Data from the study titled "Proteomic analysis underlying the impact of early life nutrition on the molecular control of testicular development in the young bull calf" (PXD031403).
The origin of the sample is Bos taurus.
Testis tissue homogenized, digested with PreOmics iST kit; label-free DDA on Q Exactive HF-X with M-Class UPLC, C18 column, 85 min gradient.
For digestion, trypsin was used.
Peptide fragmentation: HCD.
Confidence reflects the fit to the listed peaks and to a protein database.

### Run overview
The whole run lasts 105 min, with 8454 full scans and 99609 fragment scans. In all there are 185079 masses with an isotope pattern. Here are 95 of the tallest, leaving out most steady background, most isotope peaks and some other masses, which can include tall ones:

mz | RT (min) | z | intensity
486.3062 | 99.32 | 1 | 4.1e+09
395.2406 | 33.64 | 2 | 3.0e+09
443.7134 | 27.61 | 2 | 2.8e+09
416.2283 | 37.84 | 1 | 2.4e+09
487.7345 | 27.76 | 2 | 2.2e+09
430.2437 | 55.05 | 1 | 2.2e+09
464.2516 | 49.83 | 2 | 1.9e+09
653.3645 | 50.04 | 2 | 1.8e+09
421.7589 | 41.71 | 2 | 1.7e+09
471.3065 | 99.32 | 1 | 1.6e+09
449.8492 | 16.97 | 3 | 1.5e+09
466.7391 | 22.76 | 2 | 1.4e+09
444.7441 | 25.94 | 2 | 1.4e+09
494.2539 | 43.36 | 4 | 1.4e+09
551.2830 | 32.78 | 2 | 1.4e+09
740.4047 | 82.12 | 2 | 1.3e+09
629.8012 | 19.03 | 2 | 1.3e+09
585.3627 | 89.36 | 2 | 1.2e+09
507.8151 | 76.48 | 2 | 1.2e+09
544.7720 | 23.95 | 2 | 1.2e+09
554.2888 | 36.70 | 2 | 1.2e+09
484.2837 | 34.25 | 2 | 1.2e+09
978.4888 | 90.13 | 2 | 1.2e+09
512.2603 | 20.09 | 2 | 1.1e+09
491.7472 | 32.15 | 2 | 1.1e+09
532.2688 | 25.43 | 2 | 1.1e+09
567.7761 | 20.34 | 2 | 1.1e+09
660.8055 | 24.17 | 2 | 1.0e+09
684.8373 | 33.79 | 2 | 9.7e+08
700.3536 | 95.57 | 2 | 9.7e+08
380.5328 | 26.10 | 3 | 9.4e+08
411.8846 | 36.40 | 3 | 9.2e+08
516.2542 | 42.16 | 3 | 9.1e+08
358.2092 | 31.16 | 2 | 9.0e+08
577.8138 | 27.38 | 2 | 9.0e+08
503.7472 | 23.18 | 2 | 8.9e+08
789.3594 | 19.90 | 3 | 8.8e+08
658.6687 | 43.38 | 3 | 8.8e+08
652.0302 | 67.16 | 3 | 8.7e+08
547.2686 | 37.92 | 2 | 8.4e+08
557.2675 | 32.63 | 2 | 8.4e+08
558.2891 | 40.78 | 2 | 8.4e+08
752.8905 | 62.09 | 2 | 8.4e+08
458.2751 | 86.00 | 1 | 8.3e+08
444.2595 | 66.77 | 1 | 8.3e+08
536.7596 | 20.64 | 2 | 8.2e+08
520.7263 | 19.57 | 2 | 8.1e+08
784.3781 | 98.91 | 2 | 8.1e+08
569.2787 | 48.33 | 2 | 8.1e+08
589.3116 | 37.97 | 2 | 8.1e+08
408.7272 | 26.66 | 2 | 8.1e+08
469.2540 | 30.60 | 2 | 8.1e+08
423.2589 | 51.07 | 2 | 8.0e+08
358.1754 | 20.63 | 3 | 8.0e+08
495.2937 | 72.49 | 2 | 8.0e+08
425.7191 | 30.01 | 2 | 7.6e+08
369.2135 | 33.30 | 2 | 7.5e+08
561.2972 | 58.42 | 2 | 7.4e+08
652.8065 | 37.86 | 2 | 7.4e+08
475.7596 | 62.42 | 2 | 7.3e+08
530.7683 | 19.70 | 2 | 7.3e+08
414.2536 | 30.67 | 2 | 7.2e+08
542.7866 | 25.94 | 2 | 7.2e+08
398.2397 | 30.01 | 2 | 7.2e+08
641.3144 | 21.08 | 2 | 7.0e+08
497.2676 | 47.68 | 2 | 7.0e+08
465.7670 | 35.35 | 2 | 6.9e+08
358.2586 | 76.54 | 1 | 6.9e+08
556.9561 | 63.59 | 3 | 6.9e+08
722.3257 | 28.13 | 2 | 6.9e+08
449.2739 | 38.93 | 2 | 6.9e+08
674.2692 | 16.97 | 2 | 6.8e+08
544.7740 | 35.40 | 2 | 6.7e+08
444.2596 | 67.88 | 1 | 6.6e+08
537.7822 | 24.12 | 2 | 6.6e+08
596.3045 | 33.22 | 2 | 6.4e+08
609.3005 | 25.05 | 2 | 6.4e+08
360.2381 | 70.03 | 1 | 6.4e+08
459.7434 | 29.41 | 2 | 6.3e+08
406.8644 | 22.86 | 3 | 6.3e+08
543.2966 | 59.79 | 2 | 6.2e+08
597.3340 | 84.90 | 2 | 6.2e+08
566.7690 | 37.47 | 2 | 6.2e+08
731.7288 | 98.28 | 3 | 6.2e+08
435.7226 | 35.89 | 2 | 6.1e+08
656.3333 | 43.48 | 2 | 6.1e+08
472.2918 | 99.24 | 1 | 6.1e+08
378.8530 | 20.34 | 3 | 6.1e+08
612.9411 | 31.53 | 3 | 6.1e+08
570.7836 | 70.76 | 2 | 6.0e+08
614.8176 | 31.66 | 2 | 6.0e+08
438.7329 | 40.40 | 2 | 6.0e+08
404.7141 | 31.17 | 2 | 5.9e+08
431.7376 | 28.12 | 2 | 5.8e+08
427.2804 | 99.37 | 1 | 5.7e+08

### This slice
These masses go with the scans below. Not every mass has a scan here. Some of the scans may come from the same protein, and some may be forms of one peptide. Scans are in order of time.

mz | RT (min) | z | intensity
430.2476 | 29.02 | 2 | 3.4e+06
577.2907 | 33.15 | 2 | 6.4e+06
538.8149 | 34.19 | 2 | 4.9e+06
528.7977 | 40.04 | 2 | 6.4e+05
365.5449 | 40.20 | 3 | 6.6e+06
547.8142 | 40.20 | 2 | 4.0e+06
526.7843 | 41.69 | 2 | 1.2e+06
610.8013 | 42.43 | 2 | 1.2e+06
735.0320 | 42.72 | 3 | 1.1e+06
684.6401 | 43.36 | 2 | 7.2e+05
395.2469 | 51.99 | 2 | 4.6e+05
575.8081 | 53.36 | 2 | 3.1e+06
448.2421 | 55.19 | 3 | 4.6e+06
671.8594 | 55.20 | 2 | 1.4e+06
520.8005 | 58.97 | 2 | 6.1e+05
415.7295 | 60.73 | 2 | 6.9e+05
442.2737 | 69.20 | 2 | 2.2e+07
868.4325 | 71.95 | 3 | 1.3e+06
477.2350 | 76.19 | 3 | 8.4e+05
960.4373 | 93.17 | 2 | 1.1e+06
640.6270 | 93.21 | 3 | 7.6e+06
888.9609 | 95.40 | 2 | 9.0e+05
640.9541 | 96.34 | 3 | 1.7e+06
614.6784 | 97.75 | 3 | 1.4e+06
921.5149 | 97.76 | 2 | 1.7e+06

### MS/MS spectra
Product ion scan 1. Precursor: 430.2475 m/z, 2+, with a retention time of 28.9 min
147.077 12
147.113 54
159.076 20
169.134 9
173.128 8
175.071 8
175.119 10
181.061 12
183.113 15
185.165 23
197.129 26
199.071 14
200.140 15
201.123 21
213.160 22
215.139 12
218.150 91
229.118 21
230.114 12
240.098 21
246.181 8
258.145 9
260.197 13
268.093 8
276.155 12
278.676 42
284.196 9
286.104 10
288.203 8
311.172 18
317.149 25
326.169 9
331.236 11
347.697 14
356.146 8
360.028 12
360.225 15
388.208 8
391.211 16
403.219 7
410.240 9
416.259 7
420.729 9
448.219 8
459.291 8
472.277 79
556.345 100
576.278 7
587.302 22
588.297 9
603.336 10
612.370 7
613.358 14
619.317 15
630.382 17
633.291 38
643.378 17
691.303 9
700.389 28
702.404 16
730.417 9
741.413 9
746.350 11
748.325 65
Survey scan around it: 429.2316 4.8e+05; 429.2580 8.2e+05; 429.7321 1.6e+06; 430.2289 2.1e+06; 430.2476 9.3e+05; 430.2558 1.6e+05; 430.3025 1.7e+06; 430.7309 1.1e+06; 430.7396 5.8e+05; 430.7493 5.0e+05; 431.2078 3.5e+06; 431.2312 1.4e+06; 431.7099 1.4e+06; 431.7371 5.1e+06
First choice: TQQLEIK (0.85); alternatively something else (0.15)
Marked peaks:
y1: 147.113
b2: 230.114
y2: 260.197
y5-H2O: 612.370
y5-NH3: 613.358
y5: 630.382
y6-NH3: 741.413

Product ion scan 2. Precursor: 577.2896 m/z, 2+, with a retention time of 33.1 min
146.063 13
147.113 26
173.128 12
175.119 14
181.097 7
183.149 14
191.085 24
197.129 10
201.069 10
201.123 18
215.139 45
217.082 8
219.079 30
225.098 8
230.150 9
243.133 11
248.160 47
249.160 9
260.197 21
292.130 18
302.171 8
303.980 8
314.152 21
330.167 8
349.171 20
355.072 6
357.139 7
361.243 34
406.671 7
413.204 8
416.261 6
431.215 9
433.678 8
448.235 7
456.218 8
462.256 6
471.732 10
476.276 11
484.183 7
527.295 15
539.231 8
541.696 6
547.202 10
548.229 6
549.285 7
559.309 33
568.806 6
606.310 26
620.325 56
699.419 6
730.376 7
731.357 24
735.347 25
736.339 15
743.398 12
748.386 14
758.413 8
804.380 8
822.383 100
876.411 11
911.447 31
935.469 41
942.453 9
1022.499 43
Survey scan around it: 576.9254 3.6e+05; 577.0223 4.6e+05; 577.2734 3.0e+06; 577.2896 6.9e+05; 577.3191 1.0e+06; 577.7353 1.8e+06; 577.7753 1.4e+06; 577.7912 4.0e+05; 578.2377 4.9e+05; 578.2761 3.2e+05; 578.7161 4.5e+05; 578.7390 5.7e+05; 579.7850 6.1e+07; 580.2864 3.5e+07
First choice: EIYQGTSDLK (0.99)
Marked peaks:
y1: 147.113
a2: 215.139
b2: 243.133
y2: 260.197
y4: 462.256
y6: 620.325
y7-H2O: 730.376
y7-NH3: 731.357
y7: 748.386
y8: 911.447
Apparently also in the isolation window: MSISEGTVSDK [z=2] - b2 219.079, y3 349.171, y5 549.285, y6 606.310, y7 735.347, y8 822.383, y9 935.469, y10 1022.499

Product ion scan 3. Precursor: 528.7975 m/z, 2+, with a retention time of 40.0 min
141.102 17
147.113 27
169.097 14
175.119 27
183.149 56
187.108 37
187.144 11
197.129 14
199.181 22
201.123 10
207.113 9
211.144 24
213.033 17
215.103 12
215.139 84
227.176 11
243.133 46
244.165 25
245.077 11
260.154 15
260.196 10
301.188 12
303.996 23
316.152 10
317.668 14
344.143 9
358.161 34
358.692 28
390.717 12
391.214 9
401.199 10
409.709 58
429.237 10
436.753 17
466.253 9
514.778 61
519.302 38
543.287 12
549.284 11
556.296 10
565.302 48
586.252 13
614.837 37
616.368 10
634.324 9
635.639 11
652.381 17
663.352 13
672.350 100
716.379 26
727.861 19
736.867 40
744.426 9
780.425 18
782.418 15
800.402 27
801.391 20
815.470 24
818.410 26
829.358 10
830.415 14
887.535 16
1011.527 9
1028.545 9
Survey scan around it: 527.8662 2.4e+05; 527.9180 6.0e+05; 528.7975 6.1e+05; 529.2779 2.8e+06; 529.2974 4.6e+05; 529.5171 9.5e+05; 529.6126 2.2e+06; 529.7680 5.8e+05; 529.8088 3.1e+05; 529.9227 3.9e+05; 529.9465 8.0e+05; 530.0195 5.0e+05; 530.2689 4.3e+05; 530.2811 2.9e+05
First choice: ILNPM[Oxidation]TVPR (0.90)
Marked peaks:
y1: 175.119
a2: 199.181
b2: 227.176
y6^2: 358.692
y6-CH4SO: 652.381
y6: 716.379
y7: 830.415

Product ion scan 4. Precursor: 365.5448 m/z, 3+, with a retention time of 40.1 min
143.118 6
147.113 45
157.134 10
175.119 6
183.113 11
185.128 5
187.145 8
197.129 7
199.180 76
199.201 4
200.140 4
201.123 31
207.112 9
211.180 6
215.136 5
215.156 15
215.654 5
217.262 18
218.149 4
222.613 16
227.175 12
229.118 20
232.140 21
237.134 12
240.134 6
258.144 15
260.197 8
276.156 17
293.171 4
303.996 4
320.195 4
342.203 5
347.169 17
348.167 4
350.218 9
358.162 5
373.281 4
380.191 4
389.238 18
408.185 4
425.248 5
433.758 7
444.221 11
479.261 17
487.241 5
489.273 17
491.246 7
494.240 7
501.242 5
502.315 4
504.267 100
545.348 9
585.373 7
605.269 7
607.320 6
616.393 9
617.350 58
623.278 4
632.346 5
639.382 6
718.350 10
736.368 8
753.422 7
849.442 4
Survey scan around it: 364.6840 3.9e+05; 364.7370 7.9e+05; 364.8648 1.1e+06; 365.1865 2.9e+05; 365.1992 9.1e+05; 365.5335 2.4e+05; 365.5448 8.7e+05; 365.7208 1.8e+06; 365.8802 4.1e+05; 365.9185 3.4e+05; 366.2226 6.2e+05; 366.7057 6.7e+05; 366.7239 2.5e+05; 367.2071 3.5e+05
First choice: VELNHELIK (0.99)
Marked peaks:
y1: 147.113
y3^2: 187.145
a2: 201.123
b2: 229.118
y2: 260.197
y5^2: 320.195
b3: 342.203
y3: 373.281
int. HEL: 380.191
y7-NH3^2: 425.248
y7^2: 433.758
y8-H2O^2: 489.273
y5: 639.382
y6: 753.422
Apparently also in the isolation window: VHIEIGPDGR [z=3] - y1 175.119, y2 232.140, b2 237.134, y3 347.169, b3 350.218, y4 444.221, b4 479.261, y5 501.242

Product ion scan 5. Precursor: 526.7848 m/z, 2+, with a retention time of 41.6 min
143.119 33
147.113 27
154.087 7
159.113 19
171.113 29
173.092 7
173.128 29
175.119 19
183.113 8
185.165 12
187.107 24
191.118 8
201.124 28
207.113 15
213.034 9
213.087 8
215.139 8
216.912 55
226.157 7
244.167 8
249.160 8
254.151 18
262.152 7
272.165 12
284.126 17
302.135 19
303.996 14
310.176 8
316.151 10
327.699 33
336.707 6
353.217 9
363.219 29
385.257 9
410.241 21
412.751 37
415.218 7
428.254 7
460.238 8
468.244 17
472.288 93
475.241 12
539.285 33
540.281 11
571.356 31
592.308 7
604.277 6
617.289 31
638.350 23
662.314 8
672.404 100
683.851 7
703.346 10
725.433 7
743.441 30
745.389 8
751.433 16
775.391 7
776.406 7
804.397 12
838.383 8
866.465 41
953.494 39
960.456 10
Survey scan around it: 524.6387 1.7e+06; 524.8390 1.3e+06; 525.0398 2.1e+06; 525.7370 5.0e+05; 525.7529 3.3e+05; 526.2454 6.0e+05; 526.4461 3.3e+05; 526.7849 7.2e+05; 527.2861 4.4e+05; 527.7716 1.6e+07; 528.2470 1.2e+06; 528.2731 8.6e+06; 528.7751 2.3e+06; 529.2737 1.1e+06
First choice: VSDLVASAYK (0.99)
Marked peaks:
y1: 147.113
a2: 159.113
b2: 187.107
b3-H2O: 284.126
b3: 302.135
y2: 310.176
int. SDL: 316.151
b4: 415.218
y4: 468.244
y5: 539.285
y6: 638.350
y7: 751.433
y8: 866.465
y9: 953.494

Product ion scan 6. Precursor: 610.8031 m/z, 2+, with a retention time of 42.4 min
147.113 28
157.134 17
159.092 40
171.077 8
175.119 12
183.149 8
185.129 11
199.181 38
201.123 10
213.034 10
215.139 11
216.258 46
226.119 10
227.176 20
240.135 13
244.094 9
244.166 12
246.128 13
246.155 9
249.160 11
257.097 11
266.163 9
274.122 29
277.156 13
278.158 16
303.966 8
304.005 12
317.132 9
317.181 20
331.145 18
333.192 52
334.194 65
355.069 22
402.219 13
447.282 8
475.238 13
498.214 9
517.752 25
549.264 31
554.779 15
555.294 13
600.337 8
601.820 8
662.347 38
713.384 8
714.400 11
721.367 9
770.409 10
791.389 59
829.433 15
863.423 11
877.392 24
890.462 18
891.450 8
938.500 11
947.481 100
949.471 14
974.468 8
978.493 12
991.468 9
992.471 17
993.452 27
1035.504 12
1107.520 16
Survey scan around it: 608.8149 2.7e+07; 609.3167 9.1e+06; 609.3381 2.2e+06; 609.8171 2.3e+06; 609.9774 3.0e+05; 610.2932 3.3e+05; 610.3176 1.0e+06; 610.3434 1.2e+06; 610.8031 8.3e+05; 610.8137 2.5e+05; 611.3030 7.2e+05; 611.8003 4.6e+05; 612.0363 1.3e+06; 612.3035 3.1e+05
First choice: LC[Carbamidomethyl]GVELSSEAR (0.99)
Marked peaks:
y1: 175.119
a2: 246.128
y2: 246.155
b2: 274.122
b3: 331.145
y5: 549.264
y6: 662.347
y7: 791.389
y8: 890.462
y9: 947.481
y10: 1107.520

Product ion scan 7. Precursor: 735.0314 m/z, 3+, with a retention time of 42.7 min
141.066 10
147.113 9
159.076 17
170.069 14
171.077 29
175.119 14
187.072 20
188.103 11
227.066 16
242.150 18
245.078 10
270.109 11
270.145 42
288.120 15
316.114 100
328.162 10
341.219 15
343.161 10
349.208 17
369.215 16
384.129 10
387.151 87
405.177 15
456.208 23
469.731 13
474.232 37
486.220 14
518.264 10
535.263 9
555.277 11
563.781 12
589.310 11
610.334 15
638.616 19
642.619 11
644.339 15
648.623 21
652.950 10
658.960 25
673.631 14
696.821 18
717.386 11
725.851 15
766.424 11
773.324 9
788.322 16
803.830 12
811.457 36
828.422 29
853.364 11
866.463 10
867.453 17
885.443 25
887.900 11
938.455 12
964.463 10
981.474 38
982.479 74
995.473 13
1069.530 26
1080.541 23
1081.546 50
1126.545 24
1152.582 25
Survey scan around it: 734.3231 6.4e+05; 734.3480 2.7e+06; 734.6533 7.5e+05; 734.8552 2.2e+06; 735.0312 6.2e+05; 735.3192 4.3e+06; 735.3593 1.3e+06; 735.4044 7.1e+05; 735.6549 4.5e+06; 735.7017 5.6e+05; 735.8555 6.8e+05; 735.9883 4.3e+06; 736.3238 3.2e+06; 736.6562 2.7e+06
First choice: KPEELTIPGDAGGPC[Carbamidomethyl]APHTQK (0.90)
Marked peaks:
y1: 147.113
y8^2: 469.731
y5: 610.334
y14^2: 696.821
b7: 811.457
y8: 938.455
y9: 995.473

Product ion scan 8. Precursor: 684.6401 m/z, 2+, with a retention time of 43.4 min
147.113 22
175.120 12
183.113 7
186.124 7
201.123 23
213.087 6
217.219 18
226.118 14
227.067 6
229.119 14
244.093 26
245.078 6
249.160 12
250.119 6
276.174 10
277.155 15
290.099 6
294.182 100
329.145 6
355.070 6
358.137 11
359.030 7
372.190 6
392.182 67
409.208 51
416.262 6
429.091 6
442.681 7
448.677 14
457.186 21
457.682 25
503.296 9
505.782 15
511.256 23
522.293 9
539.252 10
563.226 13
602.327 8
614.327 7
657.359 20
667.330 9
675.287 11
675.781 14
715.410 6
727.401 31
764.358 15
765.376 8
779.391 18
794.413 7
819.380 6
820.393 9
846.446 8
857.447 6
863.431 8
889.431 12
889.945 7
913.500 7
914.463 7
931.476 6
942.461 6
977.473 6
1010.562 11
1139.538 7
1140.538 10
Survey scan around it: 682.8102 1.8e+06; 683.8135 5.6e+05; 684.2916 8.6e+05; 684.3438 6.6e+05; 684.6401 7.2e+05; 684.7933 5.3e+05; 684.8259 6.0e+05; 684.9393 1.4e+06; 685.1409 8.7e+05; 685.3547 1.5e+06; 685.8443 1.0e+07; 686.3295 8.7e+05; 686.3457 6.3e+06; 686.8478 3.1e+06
First choice: unidentified

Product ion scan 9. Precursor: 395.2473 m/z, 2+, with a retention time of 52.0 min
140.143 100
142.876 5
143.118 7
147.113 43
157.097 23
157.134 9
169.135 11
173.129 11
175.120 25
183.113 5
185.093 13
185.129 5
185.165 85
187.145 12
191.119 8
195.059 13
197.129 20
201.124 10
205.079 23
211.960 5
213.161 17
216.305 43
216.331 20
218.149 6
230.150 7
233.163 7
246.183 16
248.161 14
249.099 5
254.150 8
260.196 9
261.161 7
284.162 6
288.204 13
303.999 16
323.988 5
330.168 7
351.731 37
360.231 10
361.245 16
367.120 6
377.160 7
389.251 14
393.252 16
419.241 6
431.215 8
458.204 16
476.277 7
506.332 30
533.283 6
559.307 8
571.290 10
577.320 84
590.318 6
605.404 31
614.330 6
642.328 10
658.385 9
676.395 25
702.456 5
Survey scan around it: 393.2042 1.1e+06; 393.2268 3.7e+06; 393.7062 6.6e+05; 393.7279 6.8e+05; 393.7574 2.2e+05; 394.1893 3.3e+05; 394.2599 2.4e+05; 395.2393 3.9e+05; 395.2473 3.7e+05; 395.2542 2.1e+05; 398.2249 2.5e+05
First choice: SPVIFVK (0.99)
Marked peaks:
y1: 147.113
a2: 157.097
b2: 185.093
y2: 246.183
b3: 284.162
y6^2: 351.731
int. VIF: 360.231
y3: 393.252
y4: 506.332
y5: 605.404
y6: 702.456

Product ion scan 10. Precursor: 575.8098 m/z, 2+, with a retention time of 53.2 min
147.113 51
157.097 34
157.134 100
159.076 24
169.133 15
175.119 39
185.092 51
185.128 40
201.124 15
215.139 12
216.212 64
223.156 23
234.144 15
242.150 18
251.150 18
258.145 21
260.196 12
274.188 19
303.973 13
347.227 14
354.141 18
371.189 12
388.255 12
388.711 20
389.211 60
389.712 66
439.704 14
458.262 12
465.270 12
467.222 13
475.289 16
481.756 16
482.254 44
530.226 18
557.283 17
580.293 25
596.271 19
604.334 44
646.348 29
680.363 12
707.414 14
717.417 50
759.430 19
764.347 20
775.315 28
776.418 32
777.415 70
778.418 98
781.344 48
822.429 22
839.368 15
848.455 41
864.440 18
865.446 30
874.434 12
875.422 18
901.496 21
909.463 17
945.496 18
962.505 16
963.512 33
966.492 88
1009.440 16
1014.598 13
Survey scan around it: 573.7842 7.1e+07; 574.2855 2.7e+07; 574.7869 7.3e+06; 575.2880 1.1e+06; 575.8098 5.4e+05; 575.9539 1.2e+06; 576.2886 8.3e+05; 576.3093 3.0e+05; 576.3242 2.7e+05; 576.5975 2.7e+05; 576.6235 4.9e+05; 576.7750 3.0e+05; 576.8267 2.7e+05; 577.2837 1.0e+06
First choice: ALGSDTAFLQK (0.99)
Marked peaks:
y1: 147.113
a2: 157.134
b2: 185.128
b3: 242.150
y2-NH3: 258.145
y3: 388.255
y6: 707.414
y7: 822.429
y8: 909.463
y9: 966.492

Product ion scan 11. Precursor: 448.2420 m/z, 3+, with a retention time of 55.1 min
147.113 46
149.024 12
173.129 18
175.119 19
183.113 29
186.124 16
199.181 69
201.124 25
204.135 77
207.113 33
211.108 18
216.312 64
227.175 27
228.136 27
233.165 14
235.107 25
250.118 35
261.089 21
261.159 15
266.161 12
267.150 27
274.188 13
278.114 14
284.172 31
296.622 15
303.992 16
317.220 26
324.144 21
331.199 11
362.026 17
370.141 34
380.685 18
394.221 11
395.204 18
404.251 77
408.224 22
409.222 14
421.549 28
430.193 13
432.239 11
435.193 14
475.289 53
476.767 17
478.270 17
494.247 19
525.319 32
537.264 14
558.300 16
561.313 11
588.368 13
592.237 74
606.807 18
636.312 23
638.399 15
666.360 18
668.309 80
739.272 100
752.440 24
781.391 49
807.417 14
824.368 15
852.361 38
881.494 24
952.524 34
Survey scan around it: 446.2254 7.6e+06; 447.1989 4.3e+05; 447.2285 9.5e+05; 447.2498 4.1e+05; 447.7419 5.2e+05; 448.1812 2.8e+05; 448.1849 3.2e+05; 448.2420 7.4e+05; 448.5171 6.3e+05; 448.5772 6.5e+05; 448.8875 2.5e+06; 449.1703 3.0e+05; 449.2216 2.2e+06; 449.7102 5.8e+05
First choice: LNYAENLLQHK (0.99)
Marked peaks:
y1: 147.113
b2-NH3: 211.108
b2: 228.136
y2-H2O: 266.161
y2-NH3: 267.150
y2: 284.172
y3-H2O: 394.221
y3-NH3: 395.204
y7-H2O^2: 432.239
y8^2: 476.767
y4: 525.319
y9^2: 558.300
y10-NH3^2: 606.807
y5: 638.399
y6: 752.440
y7: 881.494
y8: 952.524

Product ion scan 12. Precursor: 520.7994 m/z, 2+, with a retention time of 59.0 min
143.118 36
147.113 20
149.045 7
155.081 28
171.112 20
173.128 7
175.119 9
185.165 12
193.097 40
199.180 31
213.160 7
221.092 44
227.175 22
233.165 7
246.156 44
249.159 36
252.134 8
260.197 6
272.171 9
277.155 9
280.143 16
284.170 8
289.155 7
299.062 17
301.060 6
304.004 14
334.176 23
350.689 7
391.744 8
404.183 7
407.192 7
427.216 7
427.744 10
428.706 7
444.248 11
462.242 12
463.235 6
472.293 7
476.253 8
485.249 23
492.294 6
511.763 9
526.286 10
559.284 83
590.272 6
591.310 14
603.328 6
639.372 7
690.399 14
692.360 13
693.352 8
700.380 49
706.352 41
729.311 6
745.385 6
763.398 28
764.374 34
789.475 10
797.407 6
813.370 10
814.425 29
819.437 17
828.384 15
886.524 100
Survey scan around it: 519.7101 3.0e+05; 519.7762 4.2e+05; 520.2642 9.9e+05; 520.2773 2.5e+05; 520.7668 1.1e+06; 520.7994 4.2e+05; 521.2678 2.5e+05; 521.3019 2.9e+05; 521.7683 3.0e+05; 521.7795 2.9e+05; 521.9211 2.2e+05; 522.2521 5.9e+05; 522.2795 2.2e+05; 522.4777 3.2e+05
Compared with scan 3, this peptide measures about 16.00 Da lighter. Recurring here: scan 3's b2 and y1. Shifted by that mass: scan 3's y6 to 700.380, y7 to 814.425.
First choice: ILNPMTVPR (0.99)
Marked peaks:
y1: 175.119
a2: 199.180
b2: 227.175
y2: 272.171
y5: 603.328
y6: 700.380
y7: 814.425
Apparently also in the isolation window: GYLFPTDAR [z=2] - b2 221.092, y2 246.156, b3 334.176, y5 559.284, y6 706.352, y7 819.437

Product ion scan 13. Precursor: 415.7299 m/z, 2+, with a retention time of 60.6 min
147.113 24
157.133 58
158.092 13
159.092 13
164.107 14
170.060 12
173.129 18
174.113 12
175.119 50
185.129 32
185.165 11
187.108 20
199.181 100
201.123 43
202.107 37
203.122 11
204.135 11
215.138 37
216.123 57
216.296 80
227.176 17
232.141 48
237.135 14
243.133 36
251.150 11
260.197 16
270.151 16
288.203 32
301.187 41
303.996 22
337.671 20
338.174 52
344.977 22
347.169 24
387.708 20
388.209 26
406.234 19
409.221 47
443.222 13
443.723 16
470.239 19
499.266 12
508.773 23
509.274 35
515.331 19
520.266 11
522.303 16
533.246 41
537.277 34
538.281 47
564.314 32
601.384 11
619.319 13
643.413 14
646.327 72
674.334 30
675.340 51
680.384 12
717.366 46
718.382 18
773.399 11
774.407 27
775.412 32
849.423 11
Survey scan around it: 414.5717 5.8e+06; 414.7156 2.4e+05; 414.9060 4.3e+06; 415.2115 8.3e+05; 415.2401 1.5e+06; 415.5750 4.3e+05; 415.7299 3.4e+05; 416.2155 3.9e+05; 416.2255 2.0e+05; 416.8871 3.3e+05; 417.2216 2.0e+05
First choice: LALWDGR (0.99)
Marked peaks:
a2: 157.133
y1-NH3: 158.092
W immonium: 159.092
y1: 175.119
b2: 185.129
y2: 232.141
y3: 347.169
y4: 533.246
y5: 646.327
y6: 717.366

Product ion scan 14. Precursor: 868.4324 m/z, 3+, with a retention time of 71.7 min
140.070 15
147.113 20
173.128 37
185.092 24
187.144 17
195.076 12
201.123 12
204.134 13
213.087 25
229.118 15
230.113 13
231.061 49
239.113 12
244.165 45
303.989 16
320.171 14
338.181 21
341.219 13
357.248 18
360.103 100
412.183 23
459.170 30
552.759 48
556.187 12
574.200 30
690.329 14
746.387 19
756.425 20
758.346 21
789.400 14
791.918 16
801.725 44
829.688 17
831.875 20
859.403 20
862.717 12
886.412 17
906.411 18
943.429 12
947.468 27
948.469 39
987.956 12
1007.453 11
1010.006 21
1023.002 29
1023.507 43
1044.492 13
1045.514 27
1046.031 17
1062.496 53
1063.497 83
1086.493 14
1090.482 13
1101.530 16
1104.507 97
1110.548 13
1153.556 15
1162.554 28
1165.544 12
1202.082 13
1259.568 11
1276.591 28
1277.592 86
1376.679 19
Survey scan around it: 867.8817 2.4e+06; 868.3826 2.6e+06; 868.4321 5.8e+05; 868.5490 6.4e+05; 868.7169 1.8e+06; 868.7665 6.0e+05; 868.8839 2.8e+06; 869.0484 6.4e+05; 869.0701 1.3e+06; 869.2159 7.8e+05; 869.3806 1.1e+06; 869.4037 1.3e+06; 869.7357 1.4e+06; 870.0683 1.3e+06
First choice: LSPSEASFSDVRLEEAEPPNSLTK (0.90)
Marked peaks:
y1: 147.113
a2: 173.128
b2: 201.123
y7: 756.425
y14^2: 791.918
y22^3: 801.725
b9: 906.411
y18^2: 1010.006
y19^2: 1045.514
y20-NH3^2: 1101.530
y21^2: 1153.556
y22^2: 1202.082
b12-NH3: 1259.568

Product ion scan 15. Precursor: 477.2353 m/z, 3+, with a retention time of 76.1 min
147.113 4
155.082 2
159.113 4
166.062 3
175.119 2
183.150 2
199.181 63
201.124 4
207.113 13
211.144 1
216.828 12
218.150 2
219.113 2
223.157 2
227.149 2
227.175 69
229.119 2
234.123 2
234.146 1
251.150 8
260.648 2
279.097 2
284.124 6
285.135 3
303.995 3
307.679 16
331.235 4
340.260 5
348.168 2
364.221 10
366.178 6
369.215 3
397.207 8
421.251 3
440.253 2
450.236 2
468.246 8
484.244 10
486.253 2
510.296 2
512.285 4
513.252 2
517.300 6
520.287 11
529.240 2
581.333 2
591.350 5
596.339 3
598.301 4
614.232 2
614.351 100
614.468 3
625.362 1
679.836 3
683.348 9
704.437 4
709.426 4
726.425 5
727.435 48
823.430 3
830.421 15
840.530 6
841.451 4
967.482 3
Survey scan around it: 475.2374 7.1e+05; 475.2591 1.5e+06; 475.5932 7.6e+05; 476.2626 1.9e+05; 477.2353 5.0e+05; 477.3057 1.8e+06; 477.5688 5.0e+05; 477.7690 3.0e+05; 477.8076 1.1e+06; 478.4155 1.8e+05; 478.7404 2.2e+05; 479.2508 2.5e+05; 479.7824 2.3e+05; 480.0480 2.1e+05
First choice: AYDIHFYPTFR (0.90)
Marked peaks:
y1: 175.119
a2: 207.113
y4^2: 260.648
y7^2: 484.244
y4: 520.287
y9^2: 598.301
y10^2: 679.836
y5: 683.348
y6: 830.421
y7: 967.482

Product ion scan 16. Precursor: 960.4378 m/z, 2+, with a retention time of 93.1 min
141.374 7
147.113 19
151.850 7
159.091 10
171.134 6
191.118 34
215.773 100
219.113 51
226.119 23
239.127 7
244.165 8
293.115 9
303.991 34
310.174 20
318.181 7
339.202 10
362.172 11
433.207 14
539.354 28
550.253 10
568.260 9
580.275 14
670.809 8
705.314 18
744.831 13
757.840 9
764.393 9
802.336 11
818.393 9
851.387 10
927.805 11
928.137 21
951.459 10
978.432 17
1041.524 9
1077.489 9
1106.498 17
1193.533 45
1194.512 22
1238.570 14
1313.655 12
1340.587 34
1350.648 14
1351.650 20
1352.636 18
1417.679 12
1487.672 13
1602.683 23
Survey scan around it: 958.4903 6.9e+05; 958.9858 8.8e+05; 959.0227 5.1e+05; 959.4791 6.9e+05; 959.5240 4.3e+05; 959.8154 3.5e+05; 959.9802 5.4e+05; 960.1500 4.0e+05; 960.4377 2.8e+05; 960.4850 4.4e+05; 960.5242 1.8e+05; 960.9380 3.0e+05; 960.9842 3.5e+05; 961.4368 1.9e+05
First choice: AFVDFFSQC[Carbamidomethyl]LHEEYK (0.99)
Marked peaks:
y1: 147.113
a2: 191.118
b2: 219.113
int. EY: 293.115
y2: 310.174
b3: 318.181
int. FVD: 362.172
b4: 433.207
y4-H2O: 550.253
y4: 568.260
b5: 580.275
y10^2: 670.809
y5: 705.314
y6: 818.393
y13^2: 851.387
y7: 978.432
y8: 1106.498
y9: 1193.533
y10: 1340.587
b11: 1352.636
y11: 1487.672
y12: 1602.683

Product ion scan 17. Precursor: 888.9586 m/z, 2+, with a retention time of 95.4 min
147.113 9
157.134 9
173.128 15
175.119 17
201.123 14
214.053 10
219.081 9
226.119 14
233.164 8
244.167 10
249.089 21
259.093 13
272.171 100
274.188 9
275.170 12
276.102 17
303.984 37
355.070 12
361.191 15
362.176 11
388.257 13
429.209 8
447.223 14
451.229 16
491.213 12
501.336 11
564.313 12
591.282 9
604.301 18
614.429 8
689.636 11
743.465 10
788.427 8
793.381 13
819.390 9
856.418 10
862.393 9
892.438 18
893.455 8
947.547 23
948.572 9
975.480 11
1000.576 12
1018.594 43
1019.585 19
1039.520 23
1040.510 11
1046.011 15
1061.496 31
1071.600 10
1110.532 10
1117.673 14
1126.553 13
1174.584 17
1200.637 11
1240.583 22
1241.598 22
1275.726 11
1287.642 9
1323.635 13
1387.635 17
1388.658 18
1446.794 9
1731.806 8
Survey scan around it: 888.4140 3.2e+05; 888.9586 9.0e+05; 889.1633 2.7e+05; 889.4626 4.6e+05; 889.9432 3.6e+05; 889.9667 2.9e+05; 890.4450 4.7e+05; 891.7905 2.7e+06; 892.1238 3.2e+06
First choice: DSQGNGTVAGFELLLQK (0.99)
Marked peaks:
y1: 147.113
y2: 275.170
y3: 388.257
y4: 501.336
y5: 614.429
y6: 743.465
y8: 947.547
y9-H2O: 1000.576
y9: 1018.594
y10: 1117.673
y12: 1275.726
y14: 1446.794
Apparently also in the isolation window: TM[Oxidation]LELINQLDGFDPR [z=2] - y1 175.119, b2 249.089, y2 272.171, b3 362.176, b4 491.213, b5 604.301, y9 1061.496, y10 1174.584

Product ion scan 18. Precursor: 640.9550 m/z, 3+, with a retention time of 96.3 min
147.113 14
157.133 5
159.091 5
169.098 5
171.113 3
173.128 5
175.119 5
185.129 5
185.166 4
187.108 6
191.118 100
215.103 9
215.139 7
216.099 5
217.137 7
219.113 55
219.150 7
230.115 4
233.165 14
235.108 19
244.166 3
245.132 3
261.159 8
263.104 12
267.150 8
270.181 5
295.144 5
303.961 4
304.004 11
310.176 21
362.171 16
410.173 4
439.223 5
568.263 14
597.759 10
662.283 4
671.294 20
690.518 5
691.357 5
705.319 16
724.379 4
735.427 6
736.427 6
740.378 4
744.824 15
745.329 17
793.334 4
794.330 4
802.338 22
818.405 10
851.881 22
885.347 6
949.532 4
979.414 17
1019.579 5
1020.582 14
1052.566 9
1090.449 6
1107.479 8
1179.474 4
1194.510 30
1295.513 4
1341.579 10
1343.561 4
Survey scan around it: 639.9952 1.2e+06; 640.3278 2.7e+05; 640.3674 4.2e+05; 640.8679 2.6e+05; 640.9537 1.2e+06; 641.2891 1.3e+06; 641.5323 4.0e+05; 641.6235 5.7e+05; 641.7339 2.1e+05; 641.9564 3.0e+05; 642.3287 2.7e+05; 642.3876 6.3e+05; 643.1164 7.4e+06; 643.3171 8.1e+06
Against scan 16, the neutral mass is about 0.98 Da heavier. The peaks in common include scan 16's b2, y1, y2, y4, y5 and y6. Shifted by that mass, divided by the ion's charge: that scan's y8 to 1107.479, y9 to 1194.510, y10 to 1341.579, y10^2 to 671.294, y13^2 to 851.881.
First choice: AFVDFFSQ[Deamidated]C[Carbamidomethyl]LHEEYK (0.90)
Marked peaks:
y1: 147.113
int. VD-CO: 187.108
a2: 191.118
int. VD: 215.103
b2: 219.113
int. FS: 235.108
int. DF: 263.104
int. FF-CO: 267.150
int. FF: 295.144
y2: 310.176
int. FVD: 362.171
int. DFF: 410.173
y3: 439.223
y4: 568.263
y9^2: 597.759
y10-H2O^2: 662.283
y10^2: 671.294
y5: 705.319
y11^2: 744.824
y11^2 M+1: 745.329
y12-H2O^2: 793.334
y12^2: 802.338
y6: 818.405
y13^2: 851.881
y8-NH3: 1090.449
y8: 1107.479
y9: 1194.510
y10: 1341.579

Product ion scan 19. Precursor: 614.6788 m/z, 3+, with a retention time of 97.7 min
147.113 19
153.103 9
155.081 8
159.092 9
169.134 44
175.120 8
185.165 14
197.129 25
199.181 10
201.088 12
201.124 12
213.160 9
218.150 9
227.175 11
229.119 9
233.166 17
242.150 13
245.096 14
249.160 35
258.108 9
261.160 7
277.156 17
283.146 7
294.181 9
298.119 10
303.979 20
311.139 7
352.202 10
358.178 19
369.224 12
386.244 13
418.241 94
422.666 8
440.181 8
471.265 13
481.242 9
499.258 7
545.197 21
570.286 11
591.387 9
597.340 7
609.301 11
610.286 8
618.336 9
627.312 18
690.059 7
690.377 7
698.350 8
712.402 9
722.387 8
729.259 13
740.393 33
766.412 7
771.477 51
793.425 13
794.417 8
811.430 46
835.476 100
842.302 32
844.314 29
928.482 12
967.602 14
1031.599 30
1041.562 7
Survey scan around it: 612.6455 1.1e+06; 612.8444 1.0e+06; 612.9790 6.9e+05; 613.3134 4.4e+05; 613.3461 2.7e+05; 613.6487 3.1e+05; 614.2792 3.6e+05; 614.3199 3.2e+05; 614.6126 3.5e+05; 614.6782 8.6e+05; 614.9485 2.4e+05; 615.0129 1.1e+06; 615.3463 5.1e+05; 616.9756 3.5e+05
First choice: AGLQEAGLAPVPM[Oxidation]IIFAK (0.99)
Marked peaks:
y1: 147.113
int. PV-CO: 169.134
int. PV: 197.129
int. II-CO: 199.181
int. EA: 201.088
y2-NH3: 201.124
y2: 218.150
int. II: 227.175
int. IF-CO: 233.166
b3: 242.150
int. PM[Oxidation]: 245.096
int. QE: 258.108
int. IF: 261.160
int. PVP: 294.181
b4-H2O: 352.202
int. PM[Oxidation]I: 358.178
y7-CH4SO^2: 386.244
y7^2: 418.241
int. PM[Oxidation]II: 471.265
b5-H2O: 481.242
b6: 570.286
y5: 591.387
b7-H2O: 609.301
b7-NH3: 610.286
int. PM[Oxidation]IIF: 618.336
b7: 627.312
a8: 712.402
b8-H2O: 722.387
b8: 740.393
y7-CH4SO: 771.477
b9-H2O: 793.425
b9: 811.430
y7: 835.476
y9-CH4SO: 967.602
y9: 1031.599

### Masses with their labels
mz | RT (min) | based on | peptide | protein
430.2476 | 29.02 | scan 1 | TQQLEIK | GAS7
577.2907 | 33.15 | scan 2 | EIYQGTSDLK | TRIM25
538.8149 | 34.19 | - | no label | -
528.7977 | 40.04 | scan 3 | ILNPM[Oxidation]TVPR | COG3
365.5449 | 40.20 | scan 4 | VELNHELIK | TRIM25
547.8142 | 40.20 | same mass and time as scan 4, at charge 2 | VELNHELIK | TRIM25
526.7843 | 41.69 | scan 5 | VSDLVASAYK | COG3
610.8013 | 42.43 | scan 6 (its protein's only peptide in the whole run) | LC[Carbamidomethyl]GVELSSEAR | CCDC167 (rests on one peptide)
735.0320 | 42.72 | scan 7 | KPEELTIPGDAGGPC[Carbamidomethyl]APHTQK | TRIM25
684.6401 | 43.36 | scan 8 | no label | -
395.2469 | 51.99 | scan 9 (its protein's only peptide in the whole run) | SPVIFVK | LPL (rests on one peptide)
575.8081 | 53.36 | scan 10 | ALGSDTAFLQK | QSOX2
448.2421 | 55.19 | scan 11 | LNYAENLLQHK | AACS
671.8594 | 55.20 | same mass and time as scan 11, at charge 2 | LNYAENLLQHK | AACS
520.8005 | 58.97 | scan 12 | ILNPMTVPR | COG3
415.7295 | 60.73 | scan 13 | LALWDGR | COG3
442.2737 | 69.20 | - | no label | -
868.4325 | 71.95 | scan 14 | LSPSEASFSDVRLEEAEPPNSLTK | COG3
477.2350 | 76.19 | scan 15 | AYDIHFYPTFR | QSOX2
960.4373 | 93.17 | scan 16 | AFVDFFSQC[Carbamidomethyl]LHEEYK | HSD17B12
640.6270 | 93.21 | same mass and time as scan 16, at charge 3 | AFVDFFSQC[Carbamidomethyl]LHEEYK | HSD17B12
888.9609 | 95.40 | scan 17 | DSQGNGTVAGFELLLQK | GAS7
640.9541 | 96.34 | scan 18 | AFVDFFSQ[Deamidated]C[Carbamidomethyl]LHEEYK | HSD17B12
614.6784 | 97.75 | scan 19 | AGLQEAGLAPVPM[Oxidation]IIFAK | UROD
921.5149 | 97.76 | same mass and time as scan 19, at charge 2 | AGLQEAGLAPVPM[Oxidation]IIFAK | UROD

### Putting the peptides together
- Scans 1 and 17: 2 peptides of Growth arrest-specific protein 7 (GAS7, A0A3Q1M5P1). These scans cover residues 210-226 and 354-360 of its 476 residues.
- Scans 2, 4 and 7: 3 peptides of E3 ubiquitin/ISG15 ligase TRIM25 (TRIM25, A6QLA8). These scans cover residues 328-346 and 360-380 of its 631 residues.
- Scans 3, 5, 12, 13 and 14: 4 peptides of Conserved oligomeric Golgi complex subunit 3 (COG3, E1BGA6). These scans cover residues 23-29, 510-533, 652-660 and 749-758 of its 831 residues.
- Scans 10 and 15: 2 peptides of Sulfhydryl oxidase (QSOX2, E1BBS6). These scans cover residues 256-266 and 364-374 of its 820 residues.